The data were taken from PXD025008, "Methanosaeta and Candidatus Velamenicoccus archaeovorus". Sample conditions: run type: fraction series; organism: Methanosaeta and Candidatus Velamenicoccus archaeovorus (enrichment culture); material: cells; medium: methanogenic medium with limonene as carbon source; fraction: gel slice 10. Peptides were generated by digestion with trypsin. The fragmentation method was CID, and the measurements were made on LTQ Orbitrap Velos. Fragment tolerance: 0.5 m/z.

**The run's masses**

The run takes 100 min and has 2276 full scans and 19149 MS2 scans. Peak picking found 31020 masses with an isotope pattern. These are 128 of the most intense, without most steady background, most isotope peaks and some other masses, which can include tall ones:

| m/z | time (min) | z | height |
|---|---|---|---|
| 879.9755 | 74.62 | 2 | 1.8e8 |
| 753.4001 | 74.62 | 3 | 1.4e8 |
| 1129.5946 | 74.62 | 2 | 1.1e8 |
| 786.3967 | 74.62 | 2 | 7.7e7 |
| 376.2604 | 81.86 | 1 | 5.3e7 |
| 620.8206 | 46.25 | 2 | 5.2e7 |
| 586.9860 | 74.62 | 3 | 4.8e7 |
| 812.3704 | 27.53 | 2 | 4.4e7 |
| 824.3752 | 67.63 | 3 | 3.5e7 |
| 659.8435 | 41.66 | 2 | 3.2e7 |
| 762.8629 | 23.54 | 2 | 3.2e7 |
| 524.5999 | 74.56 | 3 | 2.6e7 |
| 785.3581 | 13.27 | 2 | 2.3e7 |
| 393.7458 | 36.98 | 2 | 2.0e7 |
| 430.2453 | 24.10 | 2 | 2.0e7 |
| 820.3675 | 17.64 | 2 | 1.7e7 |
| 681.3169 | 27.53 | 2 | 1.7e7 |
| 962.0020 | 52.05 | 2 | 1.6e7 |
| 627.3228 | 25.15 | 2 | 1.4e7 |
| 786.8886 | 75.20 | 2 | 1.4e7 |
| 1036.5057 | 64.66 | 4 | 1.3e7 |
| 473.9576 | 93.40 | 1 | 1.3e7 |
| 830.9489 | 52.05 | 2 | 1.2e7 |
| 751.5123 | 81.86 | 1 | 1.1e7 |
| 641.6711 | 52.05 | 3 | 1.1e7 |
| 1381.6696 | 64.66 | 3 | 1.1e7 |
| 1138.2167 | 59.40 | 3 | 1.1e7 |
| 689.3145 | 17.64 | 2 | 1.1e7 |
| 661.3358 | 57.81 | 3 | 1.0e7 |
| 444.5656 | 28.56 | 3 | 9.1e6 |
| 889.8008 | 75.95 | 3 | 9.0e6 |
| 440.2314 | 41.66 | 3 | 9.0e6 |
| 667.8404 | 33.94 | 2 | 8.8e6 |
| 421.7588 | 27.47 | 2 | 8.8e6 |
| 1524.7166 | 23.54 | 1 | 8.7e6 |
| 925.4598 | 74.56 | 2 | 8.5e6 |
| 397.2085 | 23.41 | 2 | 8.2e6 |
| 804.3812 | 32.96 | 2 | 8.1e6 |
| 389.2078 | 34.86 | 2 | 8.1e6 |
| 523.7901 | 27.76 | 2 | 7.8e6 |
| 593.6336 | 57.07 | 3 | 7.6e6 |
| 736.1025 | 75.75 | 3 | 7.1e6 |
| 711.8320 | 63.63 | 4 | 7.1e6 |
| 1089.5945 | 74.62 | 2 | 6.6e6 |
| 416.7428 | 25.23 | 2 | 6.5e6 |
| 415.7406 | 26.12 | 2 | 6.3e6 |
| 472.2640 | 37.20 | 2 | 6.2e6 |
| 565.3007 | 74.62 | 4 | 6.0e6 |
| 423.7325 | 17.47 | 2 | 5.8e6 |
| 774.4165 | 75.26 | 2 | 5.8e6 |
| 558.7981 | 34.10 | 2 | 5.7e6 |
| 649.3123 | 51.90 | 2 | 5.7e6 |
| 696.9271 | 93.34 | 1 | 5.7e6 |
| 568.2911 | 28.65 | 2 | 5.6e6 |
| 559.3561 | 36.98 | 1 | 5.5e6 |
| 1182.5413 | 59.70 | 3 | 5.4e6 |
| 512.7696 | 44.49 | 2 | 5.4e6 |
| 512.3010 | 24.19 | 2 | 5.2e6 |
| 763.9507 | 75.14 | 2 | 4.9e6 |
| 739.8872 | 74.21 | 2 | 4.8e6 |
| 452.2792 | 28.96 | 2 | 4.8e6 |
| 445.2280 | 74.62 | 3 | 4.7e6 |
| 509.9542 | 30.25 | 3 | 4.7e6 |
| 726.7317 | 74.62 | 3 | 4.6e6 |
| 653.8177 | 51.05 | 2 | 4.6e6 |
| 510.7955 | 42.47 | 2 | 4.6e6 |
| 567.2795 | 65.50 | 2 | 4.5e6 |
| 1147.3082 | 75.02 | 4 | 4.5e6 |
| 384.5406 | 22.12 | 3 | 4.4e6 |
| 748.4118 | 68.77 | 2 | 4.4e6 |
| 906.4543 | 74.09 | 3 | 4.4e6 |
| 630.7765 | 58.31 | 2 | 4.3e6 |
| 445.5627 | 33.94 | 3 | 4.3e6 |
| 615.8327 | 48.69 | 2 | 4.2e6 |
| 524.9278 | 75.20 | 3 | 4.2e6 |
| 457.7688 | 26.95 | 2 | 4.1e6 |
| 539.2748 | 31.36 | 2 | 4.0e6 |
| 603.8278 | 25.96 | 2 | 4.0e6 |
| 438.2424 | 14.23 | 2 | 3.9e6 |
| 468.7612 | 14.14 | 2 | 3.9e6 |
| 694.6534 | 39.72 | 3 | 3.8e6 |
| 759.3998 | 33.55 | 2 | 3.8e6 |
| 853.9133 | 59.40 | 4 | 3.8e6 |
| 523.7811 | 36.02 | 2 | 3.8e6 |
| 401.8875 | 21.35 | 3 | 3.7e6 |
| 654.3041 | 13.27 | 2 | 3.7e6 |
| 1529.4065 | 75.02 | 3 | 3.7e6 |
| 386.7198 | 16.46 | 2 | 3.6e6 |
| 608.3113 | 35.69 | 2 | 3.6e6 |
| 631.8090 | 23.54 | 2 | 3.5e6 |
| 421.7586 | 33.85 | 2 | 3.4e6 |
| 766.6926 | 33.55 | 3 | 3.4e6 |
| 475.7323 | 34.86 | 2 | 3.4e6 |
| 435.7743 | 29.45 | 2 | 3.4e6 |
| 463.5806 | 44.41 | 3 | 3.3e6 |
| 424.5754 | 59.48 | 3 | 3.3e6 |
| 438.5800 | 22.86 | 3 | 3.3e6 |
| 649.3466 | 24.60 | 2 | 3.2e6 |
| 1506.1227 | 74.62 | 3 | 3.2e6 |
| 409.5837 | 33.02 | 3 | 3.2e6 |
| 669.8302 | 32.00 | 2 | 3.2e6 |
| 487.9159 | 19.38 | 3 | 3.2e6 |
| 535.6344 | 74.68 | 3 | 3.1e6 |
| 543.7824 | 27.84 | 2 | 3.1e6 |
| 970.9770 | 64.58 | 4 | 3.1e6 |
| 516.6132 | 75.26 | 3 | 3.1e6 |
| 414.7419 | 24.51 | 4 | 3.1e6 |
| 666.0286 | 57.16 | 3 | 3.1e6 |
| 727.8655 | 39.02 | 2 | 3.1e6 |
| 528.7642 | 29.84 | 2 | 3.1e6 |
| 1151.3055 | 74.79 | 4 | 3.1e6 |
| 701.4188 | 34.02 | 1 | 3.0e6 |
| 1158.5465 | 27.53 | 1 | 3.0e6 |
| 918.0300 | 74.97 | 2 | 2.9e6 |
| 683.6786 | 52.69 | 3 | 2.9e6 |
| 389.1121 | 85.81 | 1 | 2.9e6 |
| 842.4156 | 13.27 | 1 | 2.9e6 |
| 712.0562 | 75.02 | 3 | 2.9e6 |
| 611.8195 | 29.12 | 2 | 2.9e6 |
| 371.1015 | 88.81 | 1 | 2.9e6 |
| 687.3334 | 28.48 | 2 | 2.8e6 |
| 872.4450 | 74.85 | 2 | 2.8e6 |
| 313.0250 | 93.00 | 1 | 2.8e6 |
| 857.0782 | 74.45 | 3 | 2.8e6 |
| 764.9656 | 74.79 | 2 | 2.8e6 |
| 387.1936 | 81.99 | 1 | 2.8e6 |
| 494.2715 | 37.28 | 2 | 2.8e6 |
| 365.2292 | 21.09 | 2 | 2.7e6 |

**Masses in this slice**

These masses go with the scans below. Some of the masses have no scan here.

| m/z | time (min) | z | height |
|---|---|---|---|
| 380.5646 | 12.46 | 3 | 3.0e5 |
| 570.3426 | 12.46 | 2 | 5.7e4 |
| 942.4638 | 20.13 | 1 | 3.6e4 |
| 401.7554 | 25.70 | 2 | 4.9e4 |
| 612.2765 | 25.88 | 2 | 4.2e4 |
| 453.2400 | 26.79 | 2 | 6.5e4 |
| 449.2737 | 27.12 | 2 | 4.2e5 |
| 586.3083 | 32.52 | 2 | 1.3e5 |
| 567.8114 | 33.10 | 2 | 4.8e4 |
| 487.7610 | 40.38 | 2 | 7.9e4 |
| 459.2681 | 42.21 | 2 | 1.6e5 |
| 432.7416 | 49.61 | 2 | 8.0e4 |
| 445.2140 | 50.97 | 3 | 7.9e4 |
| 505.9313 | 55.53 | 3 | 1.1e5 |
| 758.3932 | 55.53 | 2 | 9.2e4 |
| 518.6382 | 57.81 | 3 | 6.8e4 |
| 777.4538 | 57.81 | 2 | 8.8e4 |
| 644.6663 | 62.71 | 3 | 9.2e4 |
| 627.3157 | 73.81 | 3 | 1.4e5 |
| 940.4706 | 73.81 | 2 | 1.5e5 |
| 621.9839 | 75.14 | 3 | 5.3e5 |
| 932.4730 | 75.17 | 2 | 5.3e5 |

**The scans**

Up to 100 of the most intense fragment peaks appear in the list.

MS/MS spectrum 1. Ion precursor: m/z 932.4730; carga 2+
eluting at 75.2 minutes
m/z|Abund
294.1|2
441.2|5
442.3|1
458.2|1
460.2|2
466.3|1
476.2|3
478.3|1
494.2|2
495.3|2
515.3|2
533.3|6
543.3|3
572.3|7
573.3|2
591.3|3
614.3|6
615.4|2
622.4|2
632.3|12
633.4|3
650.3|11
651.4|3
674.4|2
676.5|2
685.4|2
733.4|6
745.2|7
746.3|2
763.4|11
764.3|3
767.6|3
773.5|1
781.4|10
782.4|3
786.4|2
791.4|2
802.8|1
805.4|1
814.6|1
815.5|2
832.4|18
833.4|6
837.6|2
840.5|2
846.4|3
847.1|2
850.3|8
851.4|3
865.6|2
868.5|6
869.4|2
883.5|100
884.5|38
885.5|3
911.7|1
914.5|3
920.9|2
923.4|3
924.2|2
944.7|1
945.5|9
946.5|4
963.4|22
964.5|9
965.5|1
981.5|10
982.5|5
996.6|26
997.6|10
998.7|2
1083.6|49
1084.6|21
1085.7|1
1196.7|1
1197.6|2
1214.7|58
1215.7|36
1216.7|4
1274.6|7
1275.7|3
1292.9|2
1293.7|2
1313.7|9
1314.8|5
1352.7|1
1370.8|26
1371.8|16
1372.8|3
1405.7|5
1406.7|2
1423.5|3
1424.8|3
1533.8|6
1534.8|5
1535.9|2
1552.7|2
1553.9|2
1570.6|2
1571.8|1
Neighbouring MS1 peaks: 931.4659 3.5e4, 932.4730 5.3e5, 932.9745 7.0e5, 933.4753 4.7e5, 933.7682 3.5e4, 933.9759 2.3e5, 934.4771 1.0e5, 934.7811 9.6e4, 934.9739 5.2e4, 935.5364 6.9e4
Candidate: TASAYGVMSIPTLMFFK, probability 0.99
Peak identities:
- y3, 441.2
- y4, 572.3
- y5, 685.4
- y6, 786.4
- y7, 883.5
- y8, 996.6
- y9, 1083.6
- y10, 1214.7
- y11, 1313.7
- y12, 1370.8
- y13, 1533.8
- y13++, 767.6
- y15++, 846.4
- b5, 494.2
- b7, 650.3
- b8, 781.4
- b9, 868.5
- b10, 981.5
- b5-H2O, 476.2
- b6-H2O, 533.3
- b7-H2O, 632.3
- b8-H2O, 763.4
- b9-H2O, 850.3
- b10-H2O, 963.4
- b13-H2O, 1274.6
- b14-H2O, 1405.7
- b15-H2O, 1552.7
- y3 iso1, 442.3
- y4 iso1, 573.3
- b7-H2O iso1, 633.4
- b7 iso1, 651.4
- b8-H2O iso1, 764.3
- b8 iso1, 782.4
- b9 iso1, 869.4
- y7 iso1, 884.5
- b10-H2O iso1, 964.5
- b10 iso1, 982.5
- y8 iso1, 997.6
- y9 iso1, 1084.6
- y10 iso1, 1215.7
- y11 iso1, 1314.8
- y12 iso1, 1371.8
- b14-H2O iso1, 1406.7
- y13 iso1, 1534.8
- b15-H2O iso1, 1553.9

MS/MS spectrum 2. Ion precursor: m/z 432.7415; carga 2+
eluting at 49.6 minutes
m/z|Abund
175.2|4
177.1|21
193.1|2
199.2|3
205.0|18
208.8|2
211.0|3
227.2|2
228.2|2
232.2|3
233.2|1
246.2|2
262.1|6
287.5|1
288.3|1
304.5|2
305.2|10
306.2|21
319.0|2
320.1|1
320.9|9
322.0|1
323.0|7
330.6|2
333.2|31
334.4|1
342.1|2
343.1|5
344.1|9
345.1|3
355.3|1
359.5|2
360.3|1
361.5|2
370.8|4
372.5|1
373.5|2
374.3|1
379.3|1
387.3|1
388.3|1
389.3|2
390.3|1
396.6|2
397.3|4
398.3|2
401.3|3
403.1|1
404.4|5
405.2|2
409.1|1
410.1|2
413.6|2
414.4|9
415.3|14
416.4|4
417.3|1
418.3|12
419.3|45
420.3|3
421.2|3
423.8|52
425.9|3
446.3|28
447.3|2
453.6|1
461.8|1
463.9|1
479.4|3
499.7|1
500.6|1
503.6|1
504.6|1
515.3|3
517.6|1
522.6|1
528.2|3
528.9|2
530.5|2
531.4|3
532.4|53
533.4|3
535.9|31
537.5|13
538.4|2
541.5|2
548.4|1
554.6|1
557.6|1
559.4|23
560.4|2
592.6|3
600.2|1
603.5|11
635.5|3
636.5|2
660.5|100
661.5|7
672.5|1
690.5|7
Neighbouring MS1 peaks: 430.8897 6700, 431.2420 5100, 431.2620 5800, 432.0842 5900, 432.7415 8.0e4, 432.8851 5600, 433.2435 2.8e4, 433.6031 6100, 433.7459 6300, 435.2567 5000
Candidate: GFGALLMR, probability 0.99
Peak identities:
- y1, 175.2
- y2, 306.2
- y3, 419.3
- y4, 532.4
- y5, 603.5
- y6, 660.5
- b2, 205.0
- b3, 262.1
- b4, 333.2
- b5, 446.3
- b6, 559.4
- b7, 690.5
- y4-NH3, 515.3
- a2, 177.1
- a4, 305.2
- a5, 418.3
- a6, 531.4
- precursor-H2O++, 423.8
- y3 iso1, 420.3
- b5 iso1, 447.3
- y4 iso1, 533.4
- b6 iso1, 560.4
- y6 iso1, 661.5

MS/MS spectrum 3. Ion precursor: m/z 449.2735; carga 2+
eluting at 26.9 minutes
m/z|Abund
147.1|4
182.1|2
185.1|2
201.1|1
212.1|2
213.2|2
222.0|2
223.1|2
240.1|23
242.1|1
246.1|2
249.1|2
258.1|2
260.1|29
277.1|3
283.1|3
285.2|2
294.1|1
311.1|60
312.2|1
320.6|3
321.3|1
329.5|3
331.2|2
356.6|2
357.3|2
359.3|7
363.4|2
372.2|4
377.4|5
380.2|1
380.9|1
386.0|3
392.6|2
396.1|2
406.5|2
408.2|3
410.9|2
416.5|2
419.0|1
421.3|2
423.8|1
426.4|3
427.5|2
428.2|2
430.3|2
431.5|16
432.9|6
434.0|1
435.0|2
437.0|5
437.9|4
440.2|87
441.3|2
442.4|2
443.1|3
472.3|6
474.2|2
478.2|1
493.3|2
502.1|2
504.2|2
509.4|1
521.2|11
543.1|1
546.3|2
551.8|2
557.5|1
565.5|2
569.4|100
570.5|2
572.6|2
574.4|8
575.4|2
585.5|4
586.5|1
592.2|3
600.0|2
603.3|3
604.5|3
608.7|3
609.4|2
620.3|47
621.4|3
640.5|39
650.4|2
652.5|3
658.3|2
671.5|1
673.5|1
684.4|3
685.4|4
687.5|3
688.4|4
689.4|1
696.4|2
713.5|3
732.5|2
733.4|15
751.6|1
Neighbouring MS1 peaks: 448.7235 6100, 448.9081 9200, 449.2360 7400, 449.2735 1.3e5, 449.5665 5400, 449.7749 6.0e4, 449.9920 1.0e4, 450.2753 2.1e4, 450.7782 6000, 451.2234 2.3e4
Candidate: EQAPLVIK, probability 0.99
Peak identities:
- y1, 147.1
- y2, 260.1
- y3, 359.3
- y4, 472.3
- y5, 569.4
- y6, 640.5
- b2, 258.1
- b2-H2O, 240.1
- b3-H2O, 311.1
- b4-H2O, 408.2
- b5-H2O, 521.2
- b6-H2O, 620.3
- b7-H2O, 733.4
- precursor-H2O++, 440.2
- y5 iso1, 570.5

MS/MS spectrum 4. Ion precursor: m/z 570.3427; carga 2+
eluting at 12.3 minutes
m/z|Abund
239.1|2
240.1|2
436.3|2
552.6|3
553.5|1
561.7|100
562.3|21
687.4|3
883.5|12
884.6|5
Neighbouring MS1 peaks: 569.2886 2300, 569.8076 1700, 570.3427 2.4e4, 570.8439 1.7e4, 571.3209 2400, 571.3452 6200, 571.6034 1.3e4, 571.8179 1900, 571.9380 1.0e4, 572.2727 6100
Candidate: QKPVPIATASK, probability 0.90
Peak identities:
- y7, 687.4
- y9, 883.5
- b4-NH3, 436.3
- precursor-H2O++, 561.7
- y9 iso1, 884.6

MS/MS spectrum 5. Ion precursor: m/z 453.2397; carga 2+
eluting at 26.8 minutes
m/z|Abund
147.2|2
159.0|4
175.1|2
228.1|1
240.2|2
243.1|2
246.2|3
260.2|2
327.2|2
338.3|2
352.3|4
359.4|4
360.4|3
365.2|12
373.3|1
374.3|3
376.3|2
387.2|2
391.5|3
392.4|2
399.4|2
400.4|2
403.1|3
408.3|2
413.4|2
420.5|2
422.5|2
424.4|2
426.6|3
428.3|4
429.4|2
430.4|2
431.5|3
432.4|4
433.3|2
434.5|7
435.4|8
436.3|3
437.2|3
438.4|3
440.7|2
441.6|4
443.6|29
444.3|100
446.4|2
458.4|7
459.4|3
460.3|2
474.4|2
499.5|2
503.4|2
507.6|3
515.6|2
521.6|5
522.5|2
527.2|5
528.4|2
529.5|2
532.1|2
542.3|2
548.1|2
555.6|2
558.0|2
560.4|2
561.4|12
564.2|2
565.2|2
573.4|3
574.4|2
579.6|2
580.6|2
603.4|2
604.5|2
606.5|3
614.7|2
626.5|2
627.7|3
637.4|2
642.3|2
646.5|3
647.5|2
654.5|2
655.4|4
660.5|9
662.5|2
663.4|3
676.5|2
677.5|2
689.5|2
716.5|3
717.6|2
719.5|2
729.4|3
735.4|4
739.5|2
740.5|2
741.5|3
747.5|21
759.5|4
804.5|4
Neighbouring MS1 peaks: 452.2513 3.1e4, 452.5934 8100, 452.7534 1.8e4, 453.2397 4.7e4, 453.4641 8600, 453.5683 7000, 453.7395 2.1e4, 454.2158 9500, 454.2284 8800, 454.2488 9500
Candidate: TGSVEWVK, probability 0.98
Peak identities:
- y3, 432.4
- y4, 561.4
- y5, 660.5
- y6, 747.5
- y7, 804.5
- b3, 246.2
- b5, 474.4
- b7, 759.5
- y6-H2O++, 365.2
- b4-H2O, 327.2
- b7-H2O, 741.5
- precursor-H2O++, 444.3

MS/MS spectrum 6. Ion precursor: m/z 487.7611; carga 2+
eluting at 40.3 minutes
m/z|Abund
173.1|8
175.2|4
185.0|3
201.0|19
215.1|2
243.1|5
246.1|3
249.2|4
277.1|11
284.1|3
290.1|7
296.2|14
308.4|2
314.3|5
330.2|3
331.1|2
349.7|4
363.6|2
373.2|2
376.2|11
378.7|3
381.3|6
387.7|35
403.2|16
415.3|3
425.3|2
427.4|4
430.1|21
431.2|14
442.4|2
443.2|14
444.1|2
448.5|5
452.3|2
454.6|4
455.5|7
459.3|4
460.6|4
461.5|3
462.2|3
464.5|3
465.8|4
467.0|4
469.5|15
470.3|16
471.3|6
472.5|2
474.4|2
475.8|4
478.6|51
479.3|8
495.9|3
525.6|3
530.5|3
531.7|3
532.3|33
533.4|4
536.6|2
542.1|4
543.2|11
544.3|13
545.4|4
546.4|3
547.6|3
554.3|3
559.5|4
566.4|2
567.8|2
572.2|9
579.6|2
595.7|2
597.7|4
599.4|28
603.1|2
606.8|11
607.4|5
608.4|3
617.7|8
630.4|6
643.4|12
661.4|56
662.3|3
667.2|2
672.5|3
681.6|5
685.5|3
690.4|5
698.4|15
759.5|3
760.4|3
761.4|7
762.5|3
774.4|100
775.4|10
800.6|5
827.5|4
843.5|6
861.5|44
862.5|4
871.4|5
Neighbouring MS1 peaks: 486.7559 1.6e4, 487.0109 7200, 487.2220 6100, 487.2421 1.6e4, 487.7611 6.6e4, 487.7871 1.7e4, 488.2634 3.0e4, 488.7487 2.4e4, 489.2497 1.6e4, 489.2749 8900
Candidate: ISLEEIDR, probability 0.99
Peak identities:
- y1, 175.2
- y2, 290.1
- y3, 403.2
- y4, 532.3
- y5, 661.4
- y6, 774.4
- y6++, 387.7
- y7, 861.5
- b2, 201.0
- b3, 314.3
- b4, 443.2
- b5, 572.2
- b6, 685.5
- y7-H2O, 843.5
- b3-H2O, 296.2
- b4-H2O, 425.3
- b5-H2O, 554.3
- a2, 173.1
- precursor-H2O++, 478.6
- b4 iso1, 444.1
- y4 iso1, 533.4
- y5 iso1, 662.3
- y6 iso1, 775.4
- y7 iso1, 862.5

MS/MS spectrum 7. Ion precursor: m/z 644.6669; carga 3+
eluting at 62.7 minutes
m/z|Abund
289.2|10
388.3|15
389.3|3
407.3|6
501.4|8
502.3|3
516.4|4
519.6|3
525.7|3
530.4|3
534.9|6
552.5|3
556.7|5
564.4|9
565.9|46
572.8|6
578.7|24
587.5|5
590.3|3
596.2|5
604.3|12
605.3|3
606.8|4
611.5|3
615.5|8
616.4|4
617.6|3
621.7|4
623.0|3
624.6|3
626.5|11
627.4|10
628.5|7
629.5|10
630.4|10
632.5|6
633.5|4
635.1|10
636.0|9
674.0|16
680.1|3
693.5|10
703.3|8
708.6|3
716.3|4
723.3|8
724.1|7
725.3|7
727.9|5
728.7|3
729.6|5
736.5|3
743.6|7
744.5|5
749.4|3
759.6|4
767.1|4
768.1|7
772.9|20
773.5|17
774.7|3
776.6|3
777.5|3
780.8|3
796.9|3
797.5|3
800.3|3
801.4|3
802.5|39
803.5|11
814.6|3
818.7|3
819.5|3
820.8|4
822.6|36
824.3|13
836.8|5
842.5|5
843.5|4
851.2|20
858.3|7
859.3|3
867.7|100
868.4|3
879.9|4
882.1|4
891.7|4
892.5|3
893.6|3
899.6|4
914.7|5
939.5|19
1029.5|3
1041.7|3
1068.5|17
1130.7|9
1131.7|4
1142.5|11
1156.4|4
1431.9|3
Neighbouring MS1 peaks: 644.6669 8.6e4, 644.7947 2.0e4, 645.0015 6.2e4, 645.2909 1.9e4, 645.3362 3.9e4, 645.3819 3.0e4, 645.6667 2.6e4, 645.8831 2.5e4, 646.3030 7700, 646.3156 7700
Candidate: no peptide assigned

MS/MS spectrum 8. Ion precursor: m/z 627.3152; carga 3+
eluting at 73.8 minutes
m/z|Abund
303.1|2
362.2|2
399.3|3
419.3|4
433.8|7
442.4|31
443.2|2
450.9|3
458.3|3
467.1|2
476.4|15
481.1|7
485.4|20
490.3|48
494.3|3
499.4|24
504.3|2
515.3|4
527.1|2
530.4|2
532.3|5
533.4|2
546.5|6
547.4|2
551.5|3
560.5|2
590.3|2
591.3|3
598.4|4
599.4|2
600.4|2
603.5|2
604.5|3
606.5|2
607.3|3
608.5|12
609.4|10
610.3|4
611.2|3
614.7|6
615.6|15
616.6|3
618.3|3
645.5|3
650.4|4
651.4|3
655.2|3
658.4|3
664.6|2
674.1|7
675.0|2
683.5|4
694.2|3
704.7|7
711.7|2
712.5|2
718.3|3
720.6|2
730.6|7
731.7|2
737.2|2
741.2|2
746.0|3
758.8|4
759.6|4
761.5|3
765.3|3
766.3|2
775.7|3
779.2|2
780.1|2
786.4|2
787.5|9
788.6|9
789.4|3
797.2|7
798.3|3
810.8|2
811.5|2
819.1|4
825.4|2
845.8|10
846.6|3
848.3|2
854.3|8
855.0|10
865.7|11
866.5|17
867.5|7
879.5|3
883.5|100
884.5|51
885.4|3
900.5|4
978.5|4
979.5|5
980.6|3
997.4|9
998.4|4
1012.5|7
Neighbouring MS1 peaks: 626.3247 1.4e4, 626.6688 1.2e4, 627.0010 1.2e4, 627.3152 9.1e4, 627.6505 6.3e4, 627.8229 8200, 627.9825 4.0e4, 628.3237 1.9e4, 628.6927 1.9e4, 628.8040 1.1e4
Compared with scan 1, this peptide measures about 15.99 Da heavier. Recurring here: scan 1's y6 and y7. Moved by the same mass, divided by the ion's charge: that scan's b8 to 797.2, b10 to 997.4, y15++ to 854.3.
Candidate: TASAYGVM(ox)SIPTLMFFK, probability 0.99
Peak identities:
- y6, 786.4
- y7, 883.5
- y10++, 615.6
- y15++, 854.3
- b8, 797.2
- b10, 997.4
- b10-H2O++, 490.3
- y7++ or b9++, 442.4
- y7-NH3 or b9-H2O, 866.5
- b8 iso1, 798.3
- y7 iso1, 884.5
- b10 iso1, 998.4

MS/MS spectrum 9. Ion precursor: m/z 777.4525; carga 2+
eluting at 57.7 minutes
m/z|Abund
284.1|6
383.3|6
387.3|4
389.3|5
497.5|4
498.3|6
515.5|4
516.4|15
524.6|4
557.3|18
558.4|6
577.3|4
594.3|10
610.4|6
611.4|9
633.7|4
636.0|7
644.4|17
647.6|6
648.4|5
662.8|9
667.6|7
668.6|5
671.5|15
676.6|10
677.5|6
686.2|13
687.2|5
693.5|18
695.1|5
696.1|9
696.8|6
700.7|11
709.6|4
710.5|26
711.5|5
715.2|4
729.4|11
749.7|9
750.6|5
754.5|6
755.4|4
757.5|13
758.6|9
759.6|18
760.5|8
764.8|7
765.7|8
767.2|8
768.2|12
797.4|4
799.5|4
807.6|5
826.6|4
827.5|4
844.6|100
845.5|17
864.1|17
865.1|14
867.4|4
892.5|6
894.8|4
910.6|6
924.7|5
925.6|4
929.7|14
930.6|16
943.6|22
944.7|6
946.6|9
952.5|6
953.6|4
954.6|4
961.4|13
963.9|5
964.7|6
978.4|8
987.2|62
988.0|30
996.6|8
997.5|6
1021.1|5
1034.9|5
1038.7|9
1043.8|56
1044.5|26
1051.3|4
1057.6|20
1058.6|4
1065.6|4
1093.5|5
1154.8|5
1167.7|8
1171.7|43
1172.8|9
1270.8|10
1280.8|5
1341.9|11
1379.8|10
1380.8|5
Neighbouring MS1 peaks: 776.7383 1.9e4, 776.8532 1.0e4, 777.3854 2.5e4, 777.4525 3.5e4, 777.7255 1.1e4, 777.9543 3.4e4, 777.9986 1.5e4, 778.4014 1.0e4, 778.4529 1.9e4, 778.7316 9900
Candidate: VIAVNNVSLQELVR, probability 0.99
Peak identities:
- y3, 387.3
- y4, 516.4
- y5, 644.4
- y6, 757.5
- y7, 844.6
- y8, 943.6
- y9, 1057.6
- y10, 1171.7
- y11, 1270.8
- y11++, 636.0
- y12, 1341.9
- y12++, 671.5
- b4, 383.3
- b6, 611.4
- b7, 710.5
- b9, 910.6
- b10, 1038.7
- b11, 1167.7
- b12, 1280.8
- b13, 1379.8
- y4-H2O, 498.3
- b7-NH3, 693.5
- b9-H2O, 892.5
- b7 iso1, 711.5
- y7 iso1, 845.5
- y8 iso1, 944.7
- y9 iso1, 1058.6
- y10 iso1, 1172.8
- b13 iso1, 1380.8

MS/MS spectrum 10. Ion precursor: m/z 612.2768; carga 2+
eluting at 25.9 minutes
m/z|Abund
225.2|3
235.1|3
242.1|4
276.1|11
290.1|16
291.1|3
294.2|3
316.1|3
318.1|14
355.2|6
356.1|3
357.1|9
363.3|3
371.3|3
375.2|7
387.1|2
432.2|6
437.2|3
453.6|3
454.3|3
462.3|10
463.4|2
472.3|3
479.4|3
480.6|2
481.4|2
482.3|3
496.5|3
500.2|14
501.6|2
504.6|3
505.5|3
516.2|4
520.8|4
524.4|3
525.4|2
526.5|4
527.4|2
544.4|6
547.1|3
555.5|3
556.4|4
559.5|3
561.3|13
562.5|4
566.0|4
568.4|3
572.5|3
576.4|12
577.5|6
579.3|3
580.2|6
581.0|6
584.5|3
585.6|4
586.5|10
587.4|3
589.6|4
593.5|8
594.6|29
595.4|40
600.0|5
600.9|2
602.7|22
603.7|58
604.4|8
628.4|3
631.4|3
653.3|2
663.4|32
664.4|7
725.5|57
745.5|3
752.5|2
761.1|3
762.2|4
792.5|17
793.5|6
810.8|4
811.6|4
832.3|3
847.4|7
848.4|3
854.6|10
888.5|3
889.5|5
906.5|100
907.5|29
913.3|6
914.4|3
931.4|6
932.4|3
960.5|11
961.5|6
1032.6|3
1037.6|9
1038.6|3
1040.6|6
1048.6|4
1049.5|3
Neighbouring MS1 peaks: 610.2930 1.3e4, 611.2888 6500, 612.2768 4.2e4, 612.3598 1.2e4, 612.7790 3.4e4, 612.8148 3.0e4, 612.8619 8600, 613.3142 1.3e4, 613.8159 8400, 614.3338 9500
Candidate: WMNESNSVTR, probability 0.99
Peak identities:
- y2, 276.1
- y3, 375.2
- y4, 462.3
- y5, 576.4
- y6, 663.4
- y7, 792.5
- y8, 906.5
- y9, 1037.6
- b2, 318.1
- b3, 432.2
- b4, 561.3
- y8-H2O, 888.5
- b7-NH3, 832.3
- b8-NH3, 931.4
- a2, 290.1
- precursor-H2O++, 603.7
- y4 iso1, 463.4
- b4 iso1, 562.5
- y5 iso1, 577.5
- y6 iso1, 664.4
- y7 iso1, 793.5
- y8 iso1, 907.5
- b8-NH3 iso1, 932.4
- y9 iso1, 1038.6

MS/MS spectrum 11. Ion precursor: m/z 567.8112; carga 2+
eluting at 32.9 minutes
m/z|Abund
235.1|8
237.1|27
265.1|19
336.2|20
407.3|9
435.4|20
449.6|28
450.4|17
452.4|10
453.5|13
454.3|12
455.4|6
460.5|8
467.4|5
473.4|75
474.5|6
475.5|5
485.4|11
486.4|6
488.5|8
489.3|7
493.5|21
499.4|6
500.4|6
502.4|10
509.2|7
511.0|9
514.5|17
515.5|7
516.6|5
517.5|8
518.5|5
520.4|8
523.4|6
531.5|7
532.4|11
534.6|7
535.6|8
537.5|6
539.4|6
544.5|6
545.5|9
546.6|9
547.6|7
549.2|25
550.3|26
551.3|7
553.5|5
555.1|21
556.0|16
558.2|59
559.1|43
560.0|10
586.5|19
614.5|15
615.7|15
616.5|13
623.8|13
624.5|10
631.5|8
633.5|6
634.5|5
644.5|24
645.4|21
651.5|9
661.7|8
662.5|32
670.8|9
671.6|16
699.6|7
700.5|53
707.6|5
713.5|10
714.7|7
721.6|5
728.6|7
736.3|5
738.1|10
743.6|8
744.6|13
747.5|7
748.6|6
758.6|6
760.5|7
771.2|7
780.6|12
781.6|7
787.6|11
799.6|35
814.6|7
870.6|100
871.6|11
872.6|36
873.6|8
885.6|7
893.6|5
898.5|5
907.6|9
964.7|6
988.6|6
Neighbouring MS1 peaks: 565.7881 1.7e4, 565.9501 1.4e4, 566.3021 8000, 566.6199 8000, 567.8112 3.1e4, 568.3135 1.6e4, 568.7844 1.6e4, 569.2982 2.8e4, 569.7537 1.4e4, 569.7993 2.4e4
Candidate: TYAVNLPTQK, probability 0.99
Peak identities:
- y4, 473.4
- y5, 586.5
- y6, 700.5
- y7, 799.6
- y8, 870.6
- b2, 265.1
- b3, 336.2
- b4, 435.4
- b6, 662.5
- b9, 988.6
- b6-H2O, 644.5
- a2, 237.1
- a4, 407.3
- y4 iso1, 474.5
- y8 iso1, 871.6

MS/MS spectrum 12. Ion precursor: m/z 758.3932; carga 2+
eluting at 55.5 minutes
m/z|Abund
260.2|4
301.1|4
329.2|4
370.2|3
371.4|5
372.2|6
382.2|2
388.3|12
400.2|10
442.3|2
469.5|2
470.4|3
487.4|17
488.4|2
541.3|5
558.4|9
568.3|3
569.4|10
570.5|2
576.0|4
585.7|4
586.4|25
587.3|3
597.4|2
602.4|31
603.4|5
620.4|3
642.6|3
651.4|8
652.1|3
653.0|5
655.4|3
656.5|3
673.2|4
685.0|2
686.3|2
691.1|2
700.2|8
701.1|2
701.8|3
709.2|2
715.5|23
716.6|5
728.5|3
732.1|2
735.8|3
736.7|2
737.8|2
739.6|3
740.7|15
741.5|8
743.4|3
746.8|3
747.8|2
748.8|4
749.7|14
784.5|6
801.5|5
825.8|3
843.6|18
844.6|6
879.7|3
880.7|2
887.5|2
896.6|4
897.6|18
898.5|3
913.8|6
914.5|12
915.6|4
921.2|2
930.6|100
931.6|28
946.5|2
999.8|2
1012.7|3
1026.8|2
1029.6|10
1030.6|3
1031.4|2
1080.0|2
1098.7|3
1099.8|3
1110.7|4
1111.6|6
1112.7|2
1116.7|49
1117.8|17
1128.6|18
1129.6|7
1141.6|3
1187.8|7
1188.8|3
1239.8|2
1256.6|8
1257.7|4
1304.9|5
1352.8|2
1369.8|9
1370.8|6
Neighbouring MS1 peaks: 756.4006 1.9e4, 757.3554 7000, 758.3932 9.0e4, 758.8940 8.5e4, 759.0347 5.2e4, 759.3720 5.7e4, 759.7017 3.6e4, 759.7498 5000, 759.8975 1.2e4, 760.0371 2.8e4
Candidate: VDNAWSQIDVQLK, probability 0.99
Peak identities:
- y2, 260.2
- y3, 388.3
- y4, 487.4
- y5, 602.4
- y6, 715.5
- y7, 843.6
- y8, 930.6
- y9, 1116.7
- y10, 1187.8
- b3, 329.2
- b4, 400.2
- b5, 586.4
- b7, 801.5
- b8, 914.5
- b9, 1029.6
- b10, 1128.6
- b11, 1256.6
- b12, 1369.8
- y3-NH3, 371.4
- y4-H2O, 469.5
- y4-NH3, 470.4
- y9-H2O, 1098.7
- y12-H2O++, 700.2
- b4-H2O, 382.2
- b5-H2O, 568.3
- b5-NH3, 569.4
- b6-H2O, 655.4
- b7-NH3, 784.5
- b8-H2O, 896.6
- b8-NH3, 897.6
- b10-H2O, 1110.7
- b10-NH3, 1111.6
- a4, 372.2
- a5, 558.4
- precursor-H2O++, 749.7
- y4 iso1, 488.4
- b5-NH3 iso1, 570.5
- b5 iso1, 587.3
- y5 iso1, 603.4
- y6 iso1, 716.6
- y7 iso1, 844.6
- b8-NH3 iso1, 898.5
- b8 iso1, 915.6
- y8 iso1, 931.6
- b9 iso1, 1030.6
- b10-NH3 iso1, 1112.7
- y9 iso1, 1117.8
- b10 iso1, 1129.6
- y10 iso1, 1188.8
- b11 iso1, 1257.7
- b12 iso1, 1370.8

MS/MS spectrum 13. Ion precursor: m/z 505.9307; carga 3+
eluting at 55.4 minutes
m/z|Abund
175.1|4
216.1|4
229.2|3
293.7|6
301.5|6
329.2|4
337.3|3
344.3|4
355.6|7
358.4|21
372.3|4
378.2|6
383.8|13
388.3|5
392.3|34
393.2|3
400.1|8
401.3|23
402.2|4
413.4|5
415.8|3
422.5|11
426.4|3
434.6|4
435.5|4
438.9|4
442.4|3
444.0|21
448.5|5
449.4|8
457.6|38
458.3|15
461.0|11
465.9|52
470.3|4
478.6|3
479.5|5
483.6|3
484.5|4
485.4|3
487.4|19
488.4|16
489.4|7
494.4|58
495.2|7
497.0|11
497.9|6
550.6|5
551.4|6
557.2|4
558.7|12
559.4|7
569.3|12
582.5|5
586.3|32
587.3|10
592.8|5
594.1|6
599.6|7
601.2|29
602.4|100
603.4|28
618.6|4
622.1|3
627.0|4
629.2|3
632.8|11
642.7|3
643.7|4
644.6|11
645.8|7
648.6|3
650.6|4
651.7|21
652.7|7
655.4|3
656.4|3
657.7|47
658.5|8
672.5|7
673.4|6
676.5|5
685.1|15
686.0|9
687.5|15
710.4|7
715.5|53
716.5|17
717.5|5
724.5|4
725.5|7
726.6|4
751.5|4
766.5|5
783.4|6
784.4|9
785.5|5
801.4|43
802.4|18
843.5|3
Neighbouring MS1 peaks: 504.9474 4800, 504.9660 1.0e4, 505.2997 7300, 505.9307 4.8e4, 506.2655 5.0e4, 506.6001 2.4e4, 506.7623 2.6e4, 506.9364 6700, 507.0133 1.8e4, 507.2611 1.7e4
Same neutral mass as scan 12, in a different charge state and at about the same time. Shared peaks include scan 12's b4, b5, b7, y3, y4, y5, y6 and y7.
Candidate: VDNAWSQIDVQLK, probability 0.99
Peak identities:
- y3, 388.3
- y4, 487.4
- y5, 602.4
- y6, 715.5
- y6++, 358.4
- y7, 843.5
- y7++, 422.5
- y8++, 465.9
- y9++, 558.7
- y11++, 651.7
- b3, 329.2
- b4, 400.1
- b5, 586.3
- b7, 801.4
- b7++, 401.3
- b8++, 457.6
- b5-NH3, 569.3
- b7-H2O++, 392.3
- b5 iso1, 587.3
- y5 iso1, 603.4
- y6 iso1, 716.5
- b7 iso1, 802.4

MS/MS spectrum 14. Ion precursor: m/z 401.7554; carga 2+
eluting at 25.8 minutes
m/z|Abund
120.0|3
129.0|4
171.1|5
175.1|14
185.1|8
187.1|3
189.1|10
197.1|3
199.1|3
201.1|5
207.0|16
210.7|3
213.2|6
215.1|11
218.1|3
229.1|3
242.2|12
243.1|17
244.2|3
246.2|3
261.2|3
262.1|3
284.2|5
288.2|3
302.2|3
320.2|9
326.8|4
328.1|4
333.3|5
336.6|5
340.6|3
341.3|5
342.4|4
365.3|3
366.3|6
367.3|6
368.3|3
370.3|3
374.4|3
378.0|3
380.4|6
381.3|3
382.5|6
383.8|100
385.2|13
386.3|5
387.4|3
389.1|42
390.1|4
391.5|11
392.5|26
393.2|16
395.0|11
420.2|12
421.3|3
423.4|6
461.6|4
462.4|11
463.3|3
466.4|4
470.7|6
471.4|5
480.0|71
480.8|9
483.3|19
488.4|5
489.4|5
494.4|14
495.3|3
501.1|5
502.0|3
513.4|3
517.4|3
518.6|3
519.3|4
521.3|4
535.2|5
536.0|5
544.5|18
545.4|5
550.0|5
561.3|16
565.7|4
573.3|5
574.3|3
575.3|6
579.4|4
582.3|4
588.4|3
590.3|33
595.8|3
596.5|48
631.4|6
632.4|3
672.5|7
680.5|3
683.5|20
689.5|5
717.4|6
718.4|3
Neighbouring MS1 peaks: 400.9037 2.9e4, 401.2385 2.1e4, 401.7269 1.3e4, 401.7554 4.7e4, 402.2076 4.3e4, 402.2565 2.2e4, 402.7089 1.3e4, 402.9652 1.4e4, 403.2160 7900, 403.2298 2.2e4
Candidate: LKQLIST, probability 0.98
Peak identities:
- y1, 120.0
- y2, 207.0
- y3, 320.2
- y5, 561.3
- y6, 689.5
- b2, 242.2
- b3, 370.3
- b4, 483.3
- b5, 596.5
- b6, 683.5
- y2-H2O, 189.1
- y3-H2O, 302.2
- precursor-H2O++, 392.5

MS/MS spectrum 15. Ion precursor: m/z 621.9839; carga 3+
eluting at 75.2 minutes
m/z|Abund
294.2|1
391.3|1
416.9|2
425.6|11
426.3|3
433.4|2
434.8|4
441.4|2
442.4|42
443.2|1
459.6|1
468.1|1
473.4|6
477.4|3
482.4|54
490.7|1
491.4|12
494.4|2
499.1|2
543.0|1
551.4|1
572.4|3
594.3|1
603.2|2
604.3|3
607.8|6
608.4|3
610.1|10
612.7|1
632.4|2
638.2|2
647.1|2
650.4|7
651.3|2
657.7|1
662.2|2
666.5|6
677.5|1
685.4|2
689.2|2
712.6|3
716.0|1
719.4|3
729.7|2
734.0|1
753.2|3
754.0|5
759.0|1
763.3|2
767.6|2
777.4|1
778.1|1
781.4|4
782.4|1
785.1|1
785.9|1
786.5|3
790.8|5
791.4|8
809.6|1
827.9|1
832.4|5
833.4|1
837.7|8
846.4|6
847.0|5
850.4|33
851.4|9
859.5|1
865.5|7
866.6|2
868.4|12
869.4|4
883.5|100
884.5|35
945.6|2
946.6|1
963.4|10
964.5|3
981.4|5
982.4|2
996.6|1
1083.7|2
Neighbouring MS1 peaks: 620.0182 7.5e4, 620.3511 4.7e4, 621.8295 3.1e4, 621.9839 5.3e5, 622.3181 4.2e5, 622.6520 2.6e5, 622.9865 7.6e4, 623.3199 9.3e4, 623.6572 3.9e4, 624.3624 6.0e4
Same neutral mass as scan 1, at another charge and at about the same time. Recurring here: that scan's b9, b10, y3, y4, y6, y7, y13++ and y15++.
Candidate: TASAYGVMSIPTLMFFK, probability 0.99
Peak identities:
- y3, 441.4
- y4, 572.4
- y6, 786.5
- y7, 883.5
- y7++, 442.4
- y10++, 607.8
- y13++, 767.6
- y15++, 846.4
- b7, 650.4
- b8, 781.4
- b9, 868.4
- b9++, 434.8
- b10, 981.4
- b10++, 491.4
- b14++, 712.6
- y7-H2O, 865.5
- b7-H2O, 632.4
- b9-H2O++, 425.6
- b10-H2O, 963.4
- b10-H2O++, 482.4
- b16-H2O++ or b9-H2O, 850.4
- b7 iso1, 651.3
- b8 iso1, 782.4
- y7-H2O iso1, 866.6
- b9 iso1, 869.4
- y7 iso1, 884.5
- b10-H2O iso1, 964.5
- b10 iso1, 982.4

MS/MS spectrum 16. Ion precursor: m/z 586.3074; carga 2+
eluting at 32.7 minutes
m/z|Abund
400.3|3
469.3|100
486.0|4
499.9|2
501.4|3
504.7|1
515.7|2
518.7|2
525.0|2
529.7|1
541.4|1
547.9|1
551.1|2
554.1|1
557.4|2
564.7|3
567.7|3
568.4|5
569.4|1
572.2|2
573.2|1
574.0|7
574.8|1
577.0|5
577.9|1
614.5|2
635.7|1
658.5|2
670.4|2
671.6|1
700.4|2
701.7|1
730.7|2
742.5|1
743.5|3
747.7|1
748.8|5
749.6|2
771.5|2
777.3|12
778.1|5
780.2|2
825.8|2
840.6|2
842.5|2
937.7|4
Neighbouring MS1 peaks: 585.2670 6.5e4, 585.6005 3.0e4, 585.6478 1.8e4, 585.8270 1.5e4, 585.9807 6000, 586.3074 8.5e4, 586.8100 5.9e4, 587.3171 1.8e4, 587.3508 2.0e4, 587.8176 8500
Candidate: YAPPEIQTPR, probability 0.65
Peak identities:
- y4, 501.4
- y6, 743.5
- y7, 840.6
- y8, 937.7
- y8++, 469.3

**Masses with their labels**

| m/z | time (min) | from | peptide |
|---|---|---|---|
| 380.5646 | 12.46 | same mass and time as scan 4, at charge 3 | QKPVPIATASK |
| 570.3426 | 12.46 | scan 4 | QKPVPIATASK |
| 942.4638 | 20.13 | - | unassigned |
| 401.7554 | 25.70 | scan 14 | LKQLIST |
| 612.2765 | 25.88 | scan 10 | WMNESNSVTR |
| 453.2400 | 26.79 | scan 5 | TGSVEWVK |
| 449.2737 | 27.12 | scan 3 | EQAPLVIK |
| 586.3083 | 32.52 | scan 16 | YAPPEIQTPR (uncertain) |
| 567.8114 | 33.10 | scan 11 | TYAVNLPTQK |
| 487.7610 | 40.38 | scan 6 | ISLEEIDR |
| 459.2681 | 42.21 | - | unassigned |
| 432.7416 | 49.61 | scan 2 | GFGALLMR |
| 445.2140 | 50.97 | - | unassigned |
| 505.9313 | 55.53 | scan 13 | VDNAWSQIDVQLK |
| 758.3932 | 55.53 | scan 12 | VDNAWSQIDVQLK |
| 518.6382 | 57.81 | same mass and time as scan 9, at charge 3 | VIAVNNVSLQELVR |
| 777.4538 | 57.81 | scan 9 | VIAVNNVSLQELVR |
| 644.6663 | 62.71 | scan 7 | unassigned |
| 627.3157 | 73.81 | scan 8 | TASAYGVM(ox)SIPTLMFFK |
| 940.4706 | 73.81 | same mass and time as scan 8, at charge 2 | TASAYGVM(ox)SIPTLMFFK |
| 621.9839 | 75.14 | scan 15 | TASAYGVMSIPTLMFFK |
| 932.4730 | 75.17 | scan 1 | TASAYGVMSIPTLMFFK |